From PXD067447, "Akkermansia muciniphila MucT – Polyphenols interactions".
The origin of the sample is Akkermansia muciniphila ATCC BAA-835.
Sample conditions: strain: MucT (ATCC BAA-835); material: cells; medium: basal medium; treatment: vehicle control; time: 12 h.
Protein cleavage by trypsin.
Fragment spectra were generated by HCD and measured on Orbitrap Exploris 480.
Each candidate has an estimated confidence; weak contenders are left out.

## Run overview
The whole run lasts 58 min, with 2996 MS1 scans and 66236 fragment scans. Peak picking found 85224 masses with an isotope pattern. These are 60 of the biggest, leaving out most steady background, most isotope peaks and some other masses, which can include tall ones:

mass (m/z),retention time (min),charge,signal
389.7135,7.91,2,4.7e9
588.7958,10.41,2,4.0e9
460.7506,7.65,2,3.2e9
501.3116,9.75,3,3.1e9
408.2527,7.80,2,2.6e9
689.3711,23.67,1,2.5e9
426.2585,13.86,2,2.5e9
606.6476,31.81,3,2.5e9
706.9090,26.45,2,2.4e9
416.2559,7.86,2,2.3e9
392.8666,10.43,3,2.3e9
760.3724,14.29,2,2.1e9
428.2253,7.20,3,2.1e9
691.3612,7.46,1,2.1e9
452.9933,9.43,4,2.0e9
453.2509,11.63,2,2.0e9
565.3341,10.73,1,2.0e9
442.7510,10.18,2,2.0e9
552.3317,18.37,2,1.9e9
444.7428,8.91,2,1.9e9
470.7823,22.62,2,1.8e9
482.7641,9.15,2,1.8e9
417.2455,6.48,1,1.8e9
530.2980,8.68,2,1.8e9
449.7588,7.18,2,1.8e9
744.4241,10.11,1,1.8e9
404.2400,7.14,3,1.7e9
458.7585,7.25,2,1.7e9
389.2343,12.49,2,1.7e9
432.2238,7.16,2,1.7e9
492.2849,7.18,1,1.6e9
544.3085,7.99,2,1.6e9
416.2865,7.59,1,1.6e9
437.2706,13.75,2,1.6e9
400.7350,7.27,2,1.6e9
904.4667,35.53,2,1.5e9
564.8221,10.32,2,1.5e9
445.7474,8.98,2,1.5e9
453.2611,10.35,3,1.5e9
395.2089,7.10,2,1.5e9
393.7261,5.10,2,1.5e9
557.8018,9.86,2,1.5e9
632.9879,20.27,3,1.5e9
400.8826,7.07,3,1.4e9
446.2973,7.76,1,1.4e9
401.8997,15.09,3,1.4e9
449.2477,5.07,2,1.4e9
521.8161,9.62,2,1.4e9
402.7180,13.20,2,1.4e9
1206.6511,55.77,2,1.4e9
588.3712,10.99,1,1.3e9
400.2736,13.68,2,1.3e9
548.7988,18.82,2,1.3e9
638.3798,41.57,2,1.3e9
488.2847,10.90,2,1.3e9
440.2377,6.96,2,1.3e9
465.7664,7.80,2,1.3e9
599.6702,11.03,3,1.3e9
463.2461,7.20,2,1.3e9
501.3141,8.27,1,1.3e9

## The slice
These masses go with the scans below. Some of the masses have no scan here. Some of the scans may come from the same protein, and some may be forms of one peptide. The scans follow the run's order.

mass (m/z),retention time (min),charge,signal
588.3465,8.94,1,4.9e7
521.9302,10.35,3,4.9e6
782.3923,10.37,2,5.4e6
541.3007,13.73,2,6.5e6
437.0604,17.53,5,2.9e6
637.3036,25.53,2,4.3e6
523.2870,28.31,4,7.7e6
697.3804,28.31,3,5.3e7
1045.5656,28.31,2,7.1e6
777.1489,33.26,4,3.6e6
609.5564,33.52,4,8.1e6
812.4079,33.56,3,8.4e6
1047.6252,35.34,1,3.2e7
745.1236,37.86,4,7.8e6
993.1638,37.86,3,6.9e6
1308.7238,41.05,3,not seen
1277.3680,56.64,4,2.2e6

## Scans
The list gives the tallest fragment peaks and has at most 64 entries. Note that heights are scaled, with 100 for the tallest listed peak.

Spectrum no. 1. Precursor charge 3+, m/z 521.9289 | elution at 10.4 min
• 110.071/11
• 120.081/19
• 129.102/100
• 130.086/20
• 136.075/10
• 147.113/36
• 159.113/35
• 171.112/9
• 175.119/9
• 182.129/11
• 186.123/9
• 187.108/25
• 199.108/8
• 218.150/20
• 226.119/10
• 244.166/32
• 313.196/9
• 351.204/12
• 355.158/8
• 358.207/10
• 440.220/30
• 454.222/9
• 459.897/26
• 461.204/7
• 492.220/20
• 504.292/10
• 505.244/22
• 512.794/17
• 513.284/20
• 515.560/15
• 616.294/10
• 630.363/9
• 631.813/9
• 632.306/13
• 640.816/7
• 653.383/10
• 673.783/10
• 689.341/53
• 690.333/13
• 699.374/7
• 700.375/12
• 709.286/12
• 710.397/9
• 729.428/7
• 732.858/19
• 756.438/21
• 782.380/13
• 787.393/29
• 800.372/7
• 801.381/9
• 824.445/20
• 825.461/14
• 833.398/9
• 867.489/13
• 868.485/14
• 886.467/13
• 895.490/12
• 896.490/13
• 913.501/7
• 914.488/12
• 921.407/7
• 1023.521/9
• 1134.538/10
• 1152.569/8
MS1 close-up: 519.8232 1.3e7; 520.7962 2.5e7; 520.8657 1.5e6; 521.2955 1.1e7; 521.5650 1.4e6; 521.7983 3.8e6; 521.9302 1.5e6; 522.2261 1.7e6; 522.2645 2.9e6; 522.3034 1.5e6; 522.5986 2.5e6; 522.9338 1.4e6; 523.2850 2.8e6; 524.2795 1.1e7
Peptide candidates:
1. VSPQEHVSNEVNPK, probability 0.99
Ion assignments:
• 110.071/11 (imm. H)
• 120.081/19 (?)
• 129.102/100 (y1-H2O)
• 130.086/20 (y1-NH3)
• 136.075/10 (?)
• 147.113/36 (y1)
• 159.113/35 (a2)
• 171.112/9 (?)
• 175.119/9 (?)
• 182.129/11 (?)
• 186.123/9 (?)
• 187.108/25 (b2)
• 199.108/8 (?)
• 218.150/20 (?)
• 226.119/10 (?)
• 244.166/32 (y2)
• 313.196/9 (?)
• 351.204/12 (?)
• 355.158/8 (internal-PQE)
• 358.207/10 (y3)
• 440.220/30 (?)
• 454.222/9 (?)
• 459.897/26 (y12+++)
• 461.204/7 (?)
• 492.220/20 (internal-PQEH)
• 504.292/10 (?)
• 505.244/22 (?)
• 512.794/17 (?)
• 513.284/20 (?)
• 515.560/15 (?)
• 616.294/10 (?)
• 630.363/9 (?)
• 631.813/9 (y11-H2O++)
• 632.306/13 (y11-NH3++)
• 640.816/7 (y11++)
• 653.383/10 (?)
• 673.783/10 (?)
• 689.341/53 (y12++)
• 690.333/13 (?)
• 699.374/7 (?)
• 700.375/12 (?)
• 709.286/12 (?)
• 710.397/9 (?)
• 729.428/7 (?)
• 732.858/19 (y13++)
• 756.438/21 (?)
• 782.380/13 (?)
• 787.393/29 (y7)
• 800.372/7 (?)
• 801.381/9 (?)
• 824.445/20 (?)
• 825.461/14 (?)
• 833.398/9 (?)
• 867.489/13 (?)
• 868.485/14 (?)
• 886.467/13 (y8)
• 895.490/12 (?)
• 896.490/13 (?)
• 913.501/7 (?)
• 914.488/12 (?)
• 921.407/7 (?)
• 1023.521/9 (y9)
• 1134.538/10 (?)
• 1152.569/8 (y10)

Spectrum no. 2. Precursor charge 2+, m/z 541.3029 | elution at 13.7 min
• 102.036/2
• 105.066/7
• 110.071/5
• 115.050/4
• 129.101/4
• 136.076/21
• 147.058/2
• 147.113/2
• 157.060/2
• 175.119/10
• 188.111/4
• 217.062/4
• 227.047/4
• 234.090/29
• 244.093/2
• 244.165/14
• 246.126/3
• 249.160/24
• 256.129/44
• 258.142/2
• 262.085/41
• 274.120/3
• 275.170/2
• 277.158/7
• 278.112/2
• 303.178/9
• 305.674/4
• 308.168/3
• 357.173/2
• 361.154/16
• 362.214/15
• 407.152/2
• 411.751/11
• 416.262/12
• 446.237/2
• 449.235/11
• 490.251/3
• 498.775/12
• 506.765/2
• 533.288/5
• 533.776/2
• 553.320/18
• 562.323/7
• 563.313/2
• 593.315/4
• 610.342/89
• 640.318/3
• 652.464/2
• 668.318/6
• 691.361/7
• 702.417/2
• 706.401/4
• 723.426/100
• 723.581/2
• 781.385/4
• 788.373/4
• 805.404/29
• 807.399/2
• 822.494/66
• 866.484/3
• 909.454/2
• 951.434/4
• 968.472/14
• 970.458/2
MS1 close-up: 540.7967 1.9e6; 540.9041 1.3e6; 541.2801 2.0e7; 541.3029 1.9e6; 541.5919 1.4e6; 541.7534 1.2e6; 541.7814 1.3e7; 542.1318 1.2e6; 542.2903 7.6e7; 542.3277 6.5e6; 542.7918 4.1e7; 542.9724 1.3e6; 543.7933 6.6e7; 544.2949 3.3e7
Peptide candidates: no reliable match

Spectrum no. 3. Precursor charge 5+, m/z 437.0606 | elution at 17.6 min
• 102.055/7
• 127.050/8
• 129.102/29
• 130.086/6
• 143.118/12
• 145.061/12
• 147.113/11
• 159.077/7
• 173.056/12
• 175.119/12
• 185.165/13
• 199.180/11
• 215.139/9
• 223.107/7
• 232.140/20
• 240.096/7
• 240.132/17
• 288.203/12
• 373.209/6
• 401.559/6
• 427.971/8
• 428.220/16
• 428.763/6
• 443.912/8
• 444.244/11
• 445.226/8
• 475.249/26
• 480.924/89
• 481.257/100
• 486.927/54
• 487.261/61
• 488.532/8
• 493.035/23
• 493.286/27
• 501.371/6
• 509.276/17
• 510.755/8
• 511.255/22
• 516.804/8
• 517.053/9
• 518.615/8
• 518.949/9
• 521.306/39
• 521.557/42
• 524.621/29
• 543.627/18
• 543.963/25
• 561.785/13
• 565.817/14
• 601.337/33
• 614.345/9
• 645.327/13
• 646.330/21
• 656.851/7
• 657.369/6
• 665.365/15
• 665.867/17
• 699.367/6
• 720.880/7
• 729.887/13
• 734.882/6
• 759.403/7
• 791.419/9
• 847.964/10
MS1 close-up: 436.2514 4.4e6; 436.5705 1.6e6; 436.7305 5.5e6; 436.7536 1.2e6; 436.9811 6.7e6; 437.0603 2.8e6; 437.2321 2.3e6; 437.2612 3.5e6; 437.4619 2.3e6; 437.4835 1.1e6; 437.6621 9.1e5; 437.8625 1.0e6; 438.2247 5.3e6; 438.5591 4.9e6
Peptide candidates: no reliable match

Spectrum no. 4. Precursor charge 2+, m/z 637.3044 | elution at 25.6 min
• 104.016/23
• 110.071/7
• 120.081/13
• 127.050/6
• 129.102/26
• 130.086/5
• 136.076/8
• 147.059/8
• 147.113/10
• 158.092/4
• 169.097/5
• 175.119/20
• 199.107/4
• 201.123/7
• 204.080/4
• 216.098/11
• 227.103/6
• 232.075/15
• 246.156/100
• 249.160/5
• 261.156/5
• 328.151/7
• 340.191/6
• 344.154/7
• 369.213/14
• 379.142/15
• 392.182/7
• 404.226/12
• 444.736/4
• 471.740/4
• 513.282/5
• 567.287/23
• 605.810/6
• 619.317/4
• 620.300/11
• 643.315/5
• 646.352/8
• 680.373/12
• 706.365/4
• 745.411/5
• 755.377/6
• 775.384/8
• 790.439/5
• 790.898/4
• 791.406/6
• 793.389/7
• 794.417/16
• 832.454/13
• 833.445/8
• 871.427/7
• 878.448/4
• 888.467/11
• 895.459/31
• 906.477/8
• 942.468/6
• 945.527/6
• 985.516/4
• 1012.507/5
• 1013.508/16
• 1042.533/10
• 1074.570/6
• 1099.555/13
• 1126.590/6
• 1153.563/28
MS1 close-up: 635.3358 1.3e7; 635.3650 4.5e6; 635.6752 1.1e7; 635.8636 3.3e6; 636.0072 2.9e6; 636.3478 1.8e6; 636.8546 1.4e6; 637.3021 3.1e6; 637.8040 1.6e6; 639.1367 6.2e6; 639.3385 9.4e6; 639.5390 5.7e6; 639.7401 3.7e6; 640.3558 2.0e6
Peptide candidates:
1. C[Propionamide]GFTNLYTQR, probability 0.90
Ion assignments:
• 104.016/23 (?)
• 110.071/7 (?)
• 120.081/13 (imm. F)
• 127.050/6 (?)
• 129.102/26 (?)
• 130.086/5 (?)
• 136.076/8 (imm. Y)
• 147.059/8 (a1)
• 147.113/10 (?)
• 158.092/4 (y1-NH3)
• 169.097/5 (?)
• 175.119/20 (y1)
• 199.107/4 (?)
• 201.123/7 (?)
• 204.080/4 (a2)
• 216.098/11 (?)
• 227.103/6 (?)
• 232.075/15 (b2)
• 246.156/100 (?)
• 249.160/5 (?)
• 261.156/5 (?)
• 328.151/7 (?)
• 340.191/6 (?)
• 344.154/7 (?)
• 369.213/14 (?)
• 379.142/15 (b3)
• 392.182/7 (?)
• 404.226/12 (y3)
• 444.736/4 (?)
• 471.740/4 (?)
• 513.282/5 (?)
• 567.287/23 (y4)
• 605.810/6 (?)
• 619.317/4 (?)
• 620.300/11 (?)
• 643.315/5 (?)
• 646.352/8 (?)
• 680.373/12 (y5)
• 706.365/4 (?)
• 745.411/5 (?)
• 755.377/6 (?)
• 775.384/8 (?)
• 790.439/5 (?)
• 790.898/4 (?)
• 791.406/6 (?)
• 793.389/7 (?)
• 794.417/16 (y6)
• 832.454/13 (?)
• 833.445/8 (?)
• 871.427/7 (?)
• 878.448/4 (?)
• 888.467/11 (?)
• 895.459/31 (y7)
• 906.477/8 (?)
• 942.468/6 (?)
• 945.527/6 (?)
• 985.516/4 (?)
• 1012.507/5 (?)
• 1013.508/16 (?)
• 1042.533/10 (y8)
• 1074.570/6 (?)
• 1099.555/13 (y9)
• 1126.590/6 (?)
• 1153.563/28 (?)

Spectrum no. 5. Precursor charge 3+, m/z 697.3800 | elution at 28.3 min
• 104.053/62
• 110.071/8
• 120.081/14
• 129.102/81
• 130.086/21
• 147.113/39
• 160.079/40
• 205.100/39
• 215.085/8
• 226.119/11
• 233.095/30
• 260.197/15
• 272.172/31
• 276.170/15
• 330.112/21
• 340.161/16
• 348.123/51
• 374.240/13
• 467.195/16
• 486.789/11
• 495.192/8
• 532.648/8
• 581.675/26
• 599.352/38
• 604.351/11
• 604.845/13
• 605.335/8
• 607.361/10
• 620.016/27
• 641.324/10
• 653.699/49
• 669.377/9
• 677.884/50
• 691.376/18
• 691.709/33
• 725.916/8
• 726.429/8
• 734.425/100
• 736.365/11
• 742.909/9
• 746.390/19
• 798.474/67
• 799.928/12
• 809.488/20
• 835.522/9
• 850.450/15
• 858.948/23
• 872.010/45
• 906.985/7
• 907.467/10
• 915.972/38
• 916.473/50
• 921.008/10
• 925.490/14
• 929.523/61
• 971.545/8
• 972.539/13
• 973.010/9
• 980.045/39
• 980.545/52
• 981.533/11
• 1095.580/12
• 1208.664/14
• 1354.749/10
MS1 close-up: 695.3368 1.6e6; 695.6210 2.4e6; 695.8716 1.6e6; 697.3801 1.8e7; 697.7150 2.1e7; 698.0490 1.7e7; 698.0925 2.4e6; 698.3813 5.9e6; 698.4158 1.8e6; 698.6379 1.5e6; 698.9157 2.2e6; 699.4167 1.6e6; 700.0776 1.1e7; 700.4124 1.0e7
Peptide candidates:
1. MTDFKLFQNRPLPQNIK, probability 0.99
Ion assignments:
• 104.053/62 (imm. M)
• 110.071/8 (?)
• 120.081/14 (imm. F)
• 129.102/81 (y1-H2O)
• 130.086/21 (y1-NH3)
• 147.113/39 (y1)
• 160.079/40 (?)
• 205.100/39 (a2)
• 215.085/8 (b2-H2O)
• 226.119/11 (internal-PQ)
• 233.095/30 (b2)
• 260.197/15 (y2)
• 272.172/31 (?)
• 276.170/15 (internal-FK)
• 330.112/21 (b3-H2O)
• 340.161/16 (internal-PQN)
• 348.123/51 (b3)
• 374.240/13 (y3)
• 467.195/16 (a4)
• 486.789/11 (?)
• 495.192/8 (b4)
• 532.648/8 (?)
• 581.675/26 (y14+++)
• 599.352/38 (y5)
• 604.351/11 (y10++)
• 604.845/13 (?)
• 605.335/8 (?)
• 607.361/10 (?)
• 620.016/27 (y15+++)
• 641.324/10 (b10++)
• 653.699/49 (y16+++)
• 669.377/9 (?)
• 677.884/50 (y11++)
• 691.376/18 (prec-H2O+++)
• 691.709/33 (prec-NH3+++)
• 725.916/8 (y12-NH3++)
• 726.429/8 (?)
• 734.425/100 (y12++)
• 736.365/11 (b6)
• 742.909/9 (?)
• 746.390/19 (b12++)
• 798.474/67 (y13++)
• 799.928/12 (?)
• 809.488/20 (y7)
• 835.522/9 (?)
• 850.450/15 (?)
• 858.948/23 (b14++)
• 872.010/45 (y14++)
• 906.985/7 (?)
• 907.467/10 (?)
• 915.972/38 (b15++)
• 916.473/50 (b15++ iso1)
• 921.008/10 (y15-NH3++)
• 925.490/14 (?)
• 929.523/61 (y15++)
• 971.545/8 (?)
• 972.539/13 (?)
• 973.010/9 (?)
• 980.045/39 (y16++)
• 980.545/52 (y16++ iso1)
• 981.533/11 (?)
• 1095.580/12 (?)
• 1208.664/14 (?)
• 1354.749/10 (y11)

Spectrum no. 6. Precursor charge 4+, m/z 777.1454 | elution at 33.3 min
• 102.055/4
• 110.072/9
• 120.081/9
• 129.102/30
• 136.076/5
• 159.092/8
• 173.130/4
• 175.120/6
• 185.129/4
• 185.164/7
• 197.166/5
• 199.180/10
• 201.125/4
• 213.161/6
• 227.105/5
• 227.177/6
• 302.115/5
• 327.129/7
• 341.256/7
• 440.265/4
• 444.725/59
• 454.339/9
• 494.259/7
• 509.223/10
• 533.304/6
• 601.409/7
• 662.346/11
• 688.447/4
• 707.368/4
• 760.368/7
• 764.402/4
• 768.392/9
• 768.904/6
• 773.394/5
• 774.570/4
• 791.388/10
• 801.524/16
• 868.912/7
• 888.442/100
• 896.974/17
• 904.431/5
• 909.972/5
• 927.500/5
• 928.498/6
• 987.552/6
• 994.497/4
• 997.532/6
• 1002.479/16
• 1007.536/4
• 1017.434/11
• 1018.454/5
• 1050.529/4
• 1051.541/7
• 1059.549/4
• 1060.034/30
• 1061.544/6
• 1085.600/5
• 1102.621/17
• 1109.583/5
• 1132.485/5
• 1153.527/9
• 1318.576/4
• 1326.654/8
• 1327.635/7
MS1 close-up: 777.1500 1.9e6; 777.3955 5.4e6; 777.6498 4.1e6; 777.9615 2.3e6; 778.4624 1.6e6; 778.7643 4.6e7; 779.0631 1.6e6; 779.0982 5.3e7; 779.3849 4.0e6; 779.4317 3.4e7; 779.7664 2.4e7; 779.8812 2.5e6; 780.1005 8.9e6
Peptide candidates:
1. KVIIFSIWDPVAHGDNPNDVPEEERTK, probability 0.99
Ion assignments:
• 102.055/4 (imm. E)
• 110.072/9 (imm. H)
• 120.081/9 (imm. F)
• 129.102/30 (y1-H2O)
• 136.076/5 (?)
• 159.092/8 (imm. W)
• 173.130/4 (internal-SI-CO)
• 175.120/6 (?)
• 185.129/4 (?)
• 185.164/7 (internal-VI-CO)
• 197.166/5 (?)
• 199.180/10 (internal-II-CO)
• 201.125/4 (internal-SI)
• 213.161/6 (internal-VI)
• 227.105/5 (internal-PE)
• 227.177/6 (internal-II)
• 302.115/5 (internal-WD)
• 327.129/7 (internal-DNP)
• 341.256/7 (b3)
• 440.265/4 (?)
• 444.725/59 (y7++)
• 454.339/9 (b4)
• 494.259/7 (y8++)
• 509.223/10 (?)
• 533.304/6 (y4)
• 601.409/7 (b5)
• 662.346/11 (y5)
• 688.447/4 (b6)
• 707.368/4 (?)
• 760.368/7 (?)
• 764.402/4 (?)
• 768.392/9 (?)
• 768.904/6 (?)
• 773.394/5 (?)
• 774.570/4 (?)
• 791.388/10 (y6)
• 801.524/16 (b7)
• 868.912/7 (?)
• 888.442/100 (y7)
• 896.974/17 (b16++)
• 904.431/5 (?)
• 909.972/5 (?)
• 927.500/5 (?)
• 928.498/6 (?)
• 987.552/6 (?)
• 994.497/4 (?)
• 997.532/6 (?)
• 1002.479/16 (y18++)
• 1007.536/4 (?)
• 1017.434/11 (?)
• 1018.454/5 (?)
• 1050.529/4 (?)
• 1051.541/7 (?)
• 1059.549/4 (?)
• 1060.034/30 (b19++)
• 1061.544/6 (?)
• 1085.600/5 (b9-NH3)
• 1102.621/17 (b9)
• 1109.583/5 (b20++)
• 1132.485/5 (?)
• 1153.527/9 (?)
• 1318.576/4 (?)
• 1326.654/8 (?)
• 1327.635/7 (?)

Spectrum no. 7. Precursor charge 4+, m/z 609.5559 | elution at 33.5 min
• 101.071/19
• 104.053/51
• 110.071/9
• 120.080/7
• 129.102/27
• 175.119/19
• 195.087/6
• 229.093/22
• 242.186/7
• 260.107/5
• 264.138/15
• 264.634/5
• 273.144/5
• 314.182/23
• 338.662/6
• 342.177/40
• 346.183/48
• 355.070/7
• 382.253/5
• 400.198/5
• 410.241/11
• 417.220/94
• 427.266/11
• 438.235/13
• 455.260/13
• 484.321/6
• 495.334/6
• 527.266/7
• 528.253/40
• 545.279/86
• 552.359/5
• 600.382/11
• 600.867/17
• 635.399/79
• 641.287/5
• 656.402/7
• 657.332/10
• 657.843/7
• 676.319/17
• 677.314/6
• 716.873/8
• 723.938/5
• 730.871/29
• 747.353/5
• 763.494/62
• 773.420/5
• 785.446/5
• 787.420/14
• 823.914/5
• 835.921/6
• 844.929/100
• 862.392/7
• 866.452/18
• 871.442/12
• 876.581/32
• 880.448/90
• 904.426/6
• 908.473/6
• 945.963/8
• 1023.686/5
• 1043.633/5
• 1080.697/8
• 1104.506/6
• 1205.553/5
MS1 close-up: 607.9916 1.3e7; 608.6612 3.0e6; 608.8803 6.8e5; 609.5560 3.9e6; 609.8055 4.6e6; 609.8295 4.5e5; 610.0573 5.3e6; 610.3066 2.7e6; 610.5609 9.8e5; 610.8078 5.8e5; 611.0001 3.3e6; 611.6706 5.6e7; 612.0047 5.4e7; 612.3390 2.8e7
Peptide candidates:
1. KLELTAEQERDFLDAMQAGNR, probability 0.99
Ion assignments:
• 101.071/19 (imm. Q)
• 104.053/51 (imm. M)
• 110.071/9 (?)
• 120.080/7 (imm. F)
• 129.102/27 (?)
• 175.119/19 (y1)
• 195.087/6 (?)
• 229.093/22 (?)
• 242.186/7 (b2)
• 260.107/5 (internal-MQ)
• 264.138/15 (?)
• 264.634/5 (y5-NH3++)
• 273.144/5 (y5++)
• 314.182/23 (?)
• 338.662/6 (y6++)
• 342.177/40 (?)
• 346.183/48 (y3)
• 355.070/7 (?)
• 382.253/5 (?)
• 400.198/5 (y4-NH3)
• 410.241/11 (?)
• 417.220/94 (y4)
• 427.266/11 (?)
• 438.235/13 (?)
• 455.260/13 (?)
• 484.321/6 (b4)
• 495.334/6 (?)
• 527.266/7 (?)
• 528.253/40 (y5-NH3)
• 545.279/86 (y5)
• 552.359/5 (?)
• 600.382/11 (?)
• 600.867/17 (?)
• 635.399/79 (?)
• 641.287/5 (?)
• 656.402/7 (b6)
• 657.332/10 (b11++)
• 657.843/7 (?)
• 676.319/17 (y6)
• 677.314/6 (?)
• 716.873/8 (?)
• 723.938/5 (?)
• 730.871/29 (b12++)
• 747.353/5 (y7)
• 763.494/62 (?)
• 773.420/5 (?)
• 785.446/5 (b7)
• 787.420/14 (b13++)
• 823.914/5 (?)
• 835.921/6 (b14-H2O++)
• 844.929/100 (b14++)
• 862.392/7 (y8)
• 866.452/18 (?)
• 871.442/12 (b15-H2O++)
• 876.581/32 (?)
• 880.448/90 (b15++)
• 904.426/6 (?)
• 908.473/6 (?)
• 945.963/8 (b16++)
• 1023.686/5 (?)
• 1043.633/5 (?)
• 1080.697/8 (?)
• 1104.506/6 (y10-H2O)
• 1205.553/5 (?)

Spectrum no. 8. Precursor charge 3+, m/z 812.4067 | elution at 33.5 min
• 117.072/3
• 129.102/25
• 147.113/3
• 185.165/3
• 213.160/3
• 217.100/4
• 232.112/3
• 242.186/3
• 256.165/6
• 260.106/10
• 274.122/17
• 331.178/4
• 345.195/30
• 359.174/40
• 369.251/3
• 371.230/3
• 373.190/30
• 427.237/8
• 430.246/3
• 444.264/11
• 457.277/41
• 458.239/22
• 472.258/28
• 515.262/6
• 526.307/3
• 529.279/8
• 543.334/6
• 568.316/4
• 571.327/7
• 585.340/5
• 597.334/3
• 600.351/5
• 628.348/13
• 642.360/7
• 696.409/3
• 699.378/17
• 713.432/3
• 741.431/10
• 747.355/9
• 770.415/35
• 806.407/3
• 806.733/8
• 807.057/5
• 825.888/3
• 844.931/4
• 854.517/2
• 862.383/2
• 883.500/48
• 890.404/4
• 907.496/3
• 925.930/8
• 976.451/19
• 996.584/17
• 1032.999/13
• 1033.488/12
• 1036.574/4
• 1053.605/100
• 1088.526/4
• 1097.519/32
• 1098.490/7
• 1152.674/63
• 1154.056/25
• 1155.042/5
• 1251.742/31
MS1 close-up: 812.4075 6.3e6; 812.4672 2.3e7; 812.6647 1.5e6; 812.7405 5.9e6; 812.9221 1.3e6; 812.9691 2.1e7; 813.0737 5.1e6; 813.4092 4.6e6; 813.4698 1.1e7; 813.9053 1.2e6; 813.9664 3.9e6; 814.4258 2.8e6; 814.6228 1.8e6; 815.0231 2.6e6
Same neutral mass as scan 7, at another charge and at about the same time. The peaks in common include that scan's b2, b14++, y7 and y8.
Peptide candidates:
1. KLELTAEQERDFLDAMQAGNR, probability 0.90
Ion assignments:
• 117.072/3 (?)
• 129.102/25 (?)
• 147.113/3 (?)
• 185.165/3 (?)
• 213.160/3 (?)
• 217.100/4 (?)
• 232.112/3 (?)
• 242.186/3 (b2)
• 256.165/6 (?)
• 260.106/10 (?)
• 274.122/17 (?)
• 331.178/4 (?)
• 345.195/30 (?)
• 359.174/40 (?)
• 369.251/3 (?)
• 371.230/3 (b3)
• 373.190/30 (?)
• 427.237/8 (?)
• 430.246/3 (?)
• 444.264/11 (?)
• 457.277/41 (?)
• 458.239/22 (?)
• 472.258/28 (?)
• 515.262/6 (?)
• 526.307/3 (?)
• 529.279/8 (?)
• 543.334/6 (?)
• 568.316/4 (?)
• 571.327/7 (?)
• 585.340/5 (?)
• 597.334/3 (?)
• 600.351/5 (?)
• 628.348/13 (?)
• 642.360/7 (?)
• 696.409/3 (?)
• 699.378/17 (?)
• 713.432/3 (?)
• 741.431/10 (?)
• 747.355/9 (y7)
• 770.415/35 (?)
• 806.407/3 (prec-H2O+++)
• 806.733/8 (prec-NH3+++)
• 807.057/5 (?)
• 825.888/3 (y14++)
• 844.931/4 (b14++)
• 854.517/2 (?)
• 862.383/2 (y8)
• 883.500/48 (?)
• 890.404/4 (y15++)
• 907.496/3 (?)
• 925.930/8 (y16++)
• 976.451/19 (y17++)
• 996.584/17 (?)
• 1032.999/13 (y18++)
• 1033.488/12 (?)
• 1036.574/4 (?)
• 1053.605/100 (?)
• 1088.526/4 (y19-H2O++)
• 1097.519/32 (y19++)
• 1098.490/7 (?)
• 1152.674/63 (?)
• 1154.056/25 (y20++)
• 1155.042/5 (?)
• 1251.742/31 (?)
Further peaks fit a co-eluting peptide: ICGVVVGIIANQPNVK [z=2] - y1 147.113, b2 217.100, b3 274.122, b4 373.190, y4 457.277, b5 472.258, b6 571.327, y5 585.340, b7 628.348, y6 699.378, b8 741.431, y7 770.415, b9 854.517, y8 883.500, y9 996.584, y10 1053.605, y11 1152.674, y12 1251.742

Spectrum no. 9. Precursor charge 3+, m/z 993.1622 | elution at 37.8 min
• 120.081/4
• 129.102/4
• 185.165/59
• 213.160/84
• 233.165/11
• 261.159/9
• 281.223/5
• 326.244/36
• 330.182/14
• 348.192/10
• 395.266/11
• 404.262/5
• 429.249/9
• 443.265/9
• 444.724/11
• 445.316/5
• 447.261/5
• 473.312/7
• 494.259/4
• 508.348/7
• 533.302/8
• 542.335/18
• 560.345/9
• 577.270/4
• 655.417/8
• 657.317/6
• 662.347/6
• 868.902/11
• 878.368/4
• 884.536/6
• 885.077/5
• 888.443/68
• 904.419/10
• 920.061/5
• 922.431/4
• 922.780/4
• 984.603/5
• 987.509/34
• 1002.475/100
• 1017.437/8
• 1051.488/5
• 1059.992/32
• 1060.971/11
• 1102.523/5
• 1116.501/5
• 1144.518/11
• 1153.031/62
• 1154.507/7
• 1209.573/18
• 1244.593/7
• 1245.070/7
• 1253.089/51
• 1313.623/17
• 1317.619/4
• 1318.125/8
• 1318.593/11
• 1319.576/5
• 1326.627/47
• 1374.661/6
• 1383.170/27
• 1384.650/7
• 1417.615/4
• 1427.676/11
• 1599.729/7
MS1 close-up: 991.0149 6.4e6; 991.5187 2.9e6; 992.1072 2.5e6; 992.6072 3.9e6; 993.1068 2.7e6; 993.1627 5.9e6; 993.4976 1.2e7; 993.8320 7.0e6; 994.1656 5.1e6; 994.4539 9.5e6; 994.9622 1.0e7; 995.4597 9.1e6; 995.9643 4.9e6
Against scan 6, the neutral mass is about 128.09 Da lighter. The peaks in common include that scan's y4, y5, y7, y7++, y8++ and y18++. Shifted by that mass: that scan's b4 to 326.244 (b3 here), b5 to 473.312 (b4 here).
Peptide candidates:
1. VIIFSIWDPVAHGDNPNDVPEEERTK, probability 0.99
Ion assignments:
• 120.081/4 (imm. F)
• 129.102/4 (y1-H2O)
• 185.165/59 (a2)
• 213.160/84 (b2)
• 233.165/11 (internal-IF-CO)
• 261.159/9 (internal-IF)
• 281.223/5 (?)
• 326.244/36 (b3)
• 330.182/14 (internal-IFS-H2O)
• 348.192/10 (internal-IFS)
• 395.266/11 (?)
• 404.262/5 (y3)
• 429.249/9 (?)
• 443.265/9 (?)
• 444.724/11 (y7++)
• 445.316/5 (a4)
• 447.261/5 (?)
• 473.312/7 (b4)
• 494.259/4 (y8++)
• 508.348/7 (?)
• 533.302/8 (y4)
• 542.335/18 (b5-H2O)
• 560.345/9 (b5)
• 577.270/4 (internal-PVAHGD)
• 655.417/8 (b6-H2O)
• 657.317/6 (y11++)
• 662.347/6 (y5)
• 868.902/11 (y15++)
• 878.368/4 (?)
• 884.536/6 (?)
• 885.077/5 (?)
• 888.443/68 (y7)
• 904.419/10 (y16++)
• 920.061/5 (?)
• 922.431/4 (?)
• 922.780/4 (?)
• 984.603/5 (?)
• 987.509/34 (y8)
• 1002.475/100 (y18++)
• 1017.437/8 (?)
• 1051.488/5 (y19-NH3++)
• 1059.992/32 (y19++)
• 1060.971/11 (?)
• 1102.523/5 (?)
• 1116.501/5 (?)
• 1144.518/11 (y20-NH3++)
• 1153.031/62 (y20++)
• 1154.507/7 (?)
• 1209.573/18 (y21++)
• 1244.593/7 (?)
• 1245.070/7 (?)
• 1253.089/51 (y22++)
• 1313.623/17 (y11)
• 1317.619/4 (y23-H2O++)
• 1318.125/8 (y23-H2O++ iso1)
• 1318.593/11 (?)
• 1319.576/5 (?)
• 1326.627/47 (y23++)
• 1374.661/6 (y24-NH3++)
• 1383.170/27 (y24++)
• 1384.650/7 (?)
• 1417.615/4 (?)
• 1427.676/11 (y12)
• 1599.729/7 (y14)

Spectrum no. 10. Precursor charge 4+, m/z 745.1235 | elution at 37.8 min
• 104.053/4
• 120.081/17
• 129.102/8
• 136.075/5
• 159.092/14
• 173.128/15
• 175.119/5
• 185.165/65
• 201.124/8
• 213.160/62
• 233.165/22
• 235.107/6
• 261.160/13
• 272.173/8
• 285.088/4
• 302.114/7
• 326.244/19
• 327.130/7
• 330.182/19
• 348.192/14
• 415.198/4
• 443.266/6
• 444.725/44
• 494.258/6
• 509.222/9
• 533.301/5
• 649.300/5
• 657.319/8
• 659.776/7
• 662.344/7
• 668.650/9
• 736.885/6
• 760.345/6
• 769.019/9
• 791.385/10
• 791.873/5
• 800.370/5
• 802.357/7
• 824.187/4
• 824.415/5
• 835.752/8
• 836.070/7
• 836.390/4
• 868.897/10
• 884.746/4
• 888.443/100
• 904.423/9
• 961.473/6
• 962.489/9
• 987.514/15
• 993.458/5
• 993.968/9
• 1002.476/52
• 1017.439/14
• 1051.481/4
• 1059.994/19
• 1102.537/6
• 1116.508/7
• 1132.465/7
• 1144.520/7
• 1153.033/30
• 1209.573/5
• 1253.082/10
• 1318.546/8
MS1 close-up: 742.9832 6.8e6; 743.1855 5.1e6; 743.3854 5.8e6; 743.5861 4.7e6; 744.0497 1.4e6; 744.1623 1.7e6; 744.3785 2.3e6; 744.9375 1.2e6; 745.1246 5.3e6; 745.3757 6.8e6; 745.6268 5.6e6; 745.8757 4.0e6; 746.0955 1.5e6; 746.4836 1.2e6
Same neutral mass as scan 9, at another charge and at about the same time. Shared peaks include that scan's y11++, y15++, y16++, y18++, y19++, y20++, y21++ and y22++.
Peptide candidates:
1. VIIFSIWDPVAHGDNPNDVPEEERTK, probability 0.99
Ion assignments:
• 104.053/4 (?)
• 120.081/17 (imm. F)
• 129.102/8 (y1-H2O)
• 136.075/5 (?)
• 159.092/14 (imm. W)
• 173.128/15 (internal-SI-CO)
• 175.119/5 (?)
• 185.165/65 (a2)
• 201.124/8 (internal-SI)
• 213.160/62 (b2)
• 233.165/22 (internal-IF-CO)
• 235.107/6 (internal-FS)
• 261.160/13 (internal-IF)
• 272.173/8 (?)
• 285.088/4 (?)
• 302.114/7 (internal-WD)
• 326.244/19 (b3)
• 327.130/7 (internal-DNP)
• 330.182/19 (internal-IFS-H2O)
• 348.192/14 (internal-IFS)
• 415.198/4 (internal-IWD)
• 443.266/6 (?)
• 444.725/44 (y7++)
• 494.258/6 (y8++)
• 509.222/9 (?)
• 533.301/5 (y4)
• 649.300/5 (?)
• 657.319/8 (y11++)
• 659.776/7 (?)
• 662.344/7 (y5)
• 668.650/9 (y18+++)
• 736.885/6 (?)
• 760.345/6 (?)
• 769.019/9 (y20+++)
• 791.385/10 (y6)
• 791.873/5 (?)
• 800.370/5 (y14++)
• 802.357/7 (?)
• 824.187/4 (?)
• 824.415/5 (b15-NH3++)
• 835.752/8 (?)
• 836.070/7 (?)
• 836.390/4 (?)
• 868.897/10 (y15++)
• 884.746/4 (y23+++)
• 888.443/100 (y7)
• 904.423/9 (y16++)
• 961.473/6 (?)
• 962.489/9 (?)
• 987.514/15 (y8)
• 993.458/5 (y18-H2O++)
• 993.968/9 (y18-NH3++)
• 1002.476/52 (y18++)
• 1017.439/14 (?)
• 1051.481/4 (y19-NH3++)
• 1059.994/19 (y19++)
• 1102.537/6 (y9)
• 1116.508/7 (?)
• 1132.465/7 (?)
• 1144.520/7 (y20-NH3++)
• 1153.033/30 (y20++)
• 1209.573/5 (y21++)
• 1253.082/10 (y22++)
• 1318.546/8 (?)

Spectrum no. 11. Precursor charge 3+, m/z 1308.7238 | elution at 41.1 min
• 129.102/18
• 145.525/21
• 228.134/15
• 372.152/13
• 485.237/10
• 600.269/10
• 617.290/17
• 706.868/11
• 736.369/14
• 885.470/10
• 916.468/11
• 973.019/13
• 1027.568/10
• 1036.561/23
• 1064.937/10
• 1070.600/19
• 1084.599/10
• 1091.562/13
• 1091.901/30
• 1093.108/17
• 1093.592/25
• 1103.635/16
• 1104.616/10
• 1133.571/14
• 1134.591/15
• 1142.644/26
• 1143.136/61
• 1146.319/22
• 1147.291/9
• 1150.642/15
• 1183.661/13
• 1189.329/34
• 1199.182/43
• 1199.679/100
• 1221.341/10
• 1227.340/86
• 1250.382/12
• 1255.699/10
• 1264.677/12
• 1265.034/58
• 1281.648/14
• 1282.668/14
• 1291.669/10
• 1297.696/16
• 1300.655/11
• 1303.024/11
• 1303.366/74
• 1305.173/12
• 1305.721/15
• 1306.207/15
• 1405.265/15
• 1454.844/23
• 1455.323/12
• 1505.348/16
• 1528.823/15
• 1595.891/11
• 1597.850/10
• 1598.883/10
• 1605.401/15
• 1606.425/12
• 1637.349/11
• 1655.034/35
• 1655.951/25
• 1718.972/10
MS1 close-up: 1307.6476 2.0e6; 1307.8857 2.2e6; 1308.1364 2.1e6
Peptide candidates:
1. MTDFKLFQNRPLPQNIKLVLPDKAVTSLVQENIN, probability 0.90
Ion assignments:
• 129.102/18 (?)
• 145.525/21 (?)
• 228.134/15 (y2-H2O)
• 372.152/13 (?)
• 485.237/10 (?)
• 600.269/10 (y5-NH3)
• 617.290/17 (y5)
• 706.868/11 (y13-H2O++)
• 736.369/14 (b6)
• 885.470/10 (?)
• 916.468/11 (y8)
• 973.019/13 (?)
• 1027.568/10 (b17-H2O++)
• 1036.561/23 (b17++)
• 1064.937/10 (?)
• 1070.600/19 (?)
• 1084.599/10 (b18-NH3++)
• 1091.562/13 (?)
• 1091.901/30 (?)
• 1093.108/17 (b18++)
• 1093.592/25 (?)
• 1103.635/16 (?)
• 1104.616/10 (y20++)
• 1133.571/14 (?)
• 1134.591/15 (?)
• 1142.644/26 (b19++)
• 1143.136/61 (b19++ iso1)
• 1146.319/22 (?)
• 1147.291/9 (?)
• 1150.642/15 (?)
• 1183.661/13 (?)
• 1189.329/34 (?)
• 1199.182/43 (b20++)
• 1199.679/100 (b20++ iso1)
• 1221.341/10 (?)
• 1227.340/86 (?)
• 1250.382/12 (?)
• 1255.699/10 (?)
• 1264.677/12 (?)
• 1265.034/58 (y33+++)
• 1281.648/14 (b10)
• 1282.668/14 (?)
• 1291.669/10 (?)
• 1297.696/16 (y12-H2O)
• 1300.655/11 (?)
• 1303.024/11 (prec-NH3+++)
• 1303.366/74 (?)
• 1305.173/12 (?)
• 1305.721/15 (?)
• 1306.207/15 (?)
• 1405.265/15 (?)
• 1454.844/23 (?)
• 1455.323/12 (?)
• 1505.348/16 (?)
• 1528.823/15 (?)
• 1595.891/11 (b28-H2O++)
• 1597.850/10 (?)
• 1598.883/10 (?)
• 1605.401/15 (?)
• 1606.425/12 (?)
• 1637.349/11 (?)
• 1655.034/35 (?)
• 1655.951/25 (?)
• 1718.972/10 (?)

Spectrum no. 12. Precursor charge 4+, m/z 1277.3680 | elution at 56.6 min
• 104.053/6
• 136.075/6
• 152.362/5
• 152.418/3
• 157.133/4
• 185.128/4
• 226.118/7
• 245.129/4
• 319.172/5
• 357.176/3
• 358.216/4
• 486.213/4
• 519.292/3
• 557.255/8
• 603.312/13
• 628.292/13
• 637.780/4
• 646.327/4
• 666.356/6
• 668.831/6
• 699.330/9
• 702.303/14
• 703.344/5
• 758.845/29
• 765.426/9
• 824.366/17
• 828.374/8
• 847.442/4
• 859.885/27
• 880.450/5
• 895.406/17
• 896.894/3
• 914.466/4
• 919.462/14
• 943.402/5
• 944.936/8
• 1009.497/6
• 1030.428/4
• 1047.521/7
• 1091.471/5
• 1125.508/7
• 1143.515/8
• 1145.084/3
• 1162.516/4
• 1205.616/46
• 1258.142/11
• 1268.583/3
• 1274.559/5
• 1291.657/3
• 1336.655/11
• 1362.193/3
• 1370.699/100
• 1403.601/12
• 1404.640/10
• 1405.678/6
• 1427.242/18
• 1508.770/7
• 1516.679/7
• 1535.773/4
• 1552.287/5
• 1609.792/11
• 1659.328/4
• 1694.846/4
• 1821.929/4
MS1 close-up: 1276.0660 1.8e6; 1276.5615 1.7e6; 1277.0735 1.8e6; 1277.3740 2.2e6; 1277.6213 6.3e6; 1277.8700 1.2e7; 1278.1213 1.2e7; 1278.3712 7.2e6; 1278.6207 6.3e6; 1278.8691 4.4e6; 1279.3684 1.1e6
Peptide candidates: unassigned

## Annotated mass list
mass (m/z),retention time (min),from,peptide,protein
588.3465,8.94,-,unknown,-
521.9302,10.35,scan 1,VSPQEHVSNEVNPK,Fmu (Sun) domain protein (B2ULP9)
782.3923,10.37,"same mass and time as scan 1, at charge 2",VSPQEHVSNEVNPK,Fmu (Sun) domain protein (B2ULP9)
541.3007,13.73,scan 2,unknown,-
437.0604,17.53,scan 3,unknown,-
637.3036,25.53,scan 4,C[Propionamide]GFTNLYTQR,Fmu (Sun) domain protein (B2ULP9)
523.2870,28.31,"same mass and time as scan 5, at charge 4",MTDFKLFQNRPLPQNIK,DUF3472 domain-containing protein (B2ULN6)
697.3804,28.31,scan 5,MTDFKLFQNRPLPQNIK,DUF3472 domain-containing protein (B2ULN6)
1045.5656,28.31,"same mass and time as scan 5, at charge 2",MTDFKLFQNRPLPQNIK,DUF3472 domain-containing protein (B2ULN6)
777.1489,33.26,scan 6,KVIIFSIWDPVAHGDNPNDVPEEERTK,DUF3472 domain-containing protein (B2ULN6)
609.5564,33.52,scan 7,KLELTAEQERDFLDAMQAGNR,Fmu (Sun) domain protein (B2ULP9)
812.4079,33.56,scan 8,KLELTAEQERDFLDAMQAGNR,Fmu (Sun) domain protein (B2ULP9)
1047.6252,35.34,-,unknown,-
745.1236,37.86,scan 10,VIIFSIWDPVAHGDNPNDVPEEERTK,DUF3472 domain-containing protein (B2ULN6)
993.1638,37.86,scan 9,VIIFSIWDPVAHGDNPNDVPEEERTK,DUF3472 domain-containing protein (B2ULN6)
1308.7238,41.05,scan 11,MTDFKLFQNRPLPQNIKLVLPDKAVTSLVQENIN,DUF3472 domain-containing protein (B2ULN6)
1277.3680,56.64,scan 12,unknown,-

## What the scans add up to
- Scans 1, 4, 7 and 8: 3 peptides of Fmu (Sun) domain protein (Amuc_0098, B2ULP9). These scans cover residues 12-32, 130-143 and 155-164 of its 322 residues.
- Scans 5, 6, 9, 10 and 11: 4 peptides of DUF3472 domain-containing protein (Amuc_1603, B2ULN6). These scans cover residues 85-111 and 261-294 of its 294 residues.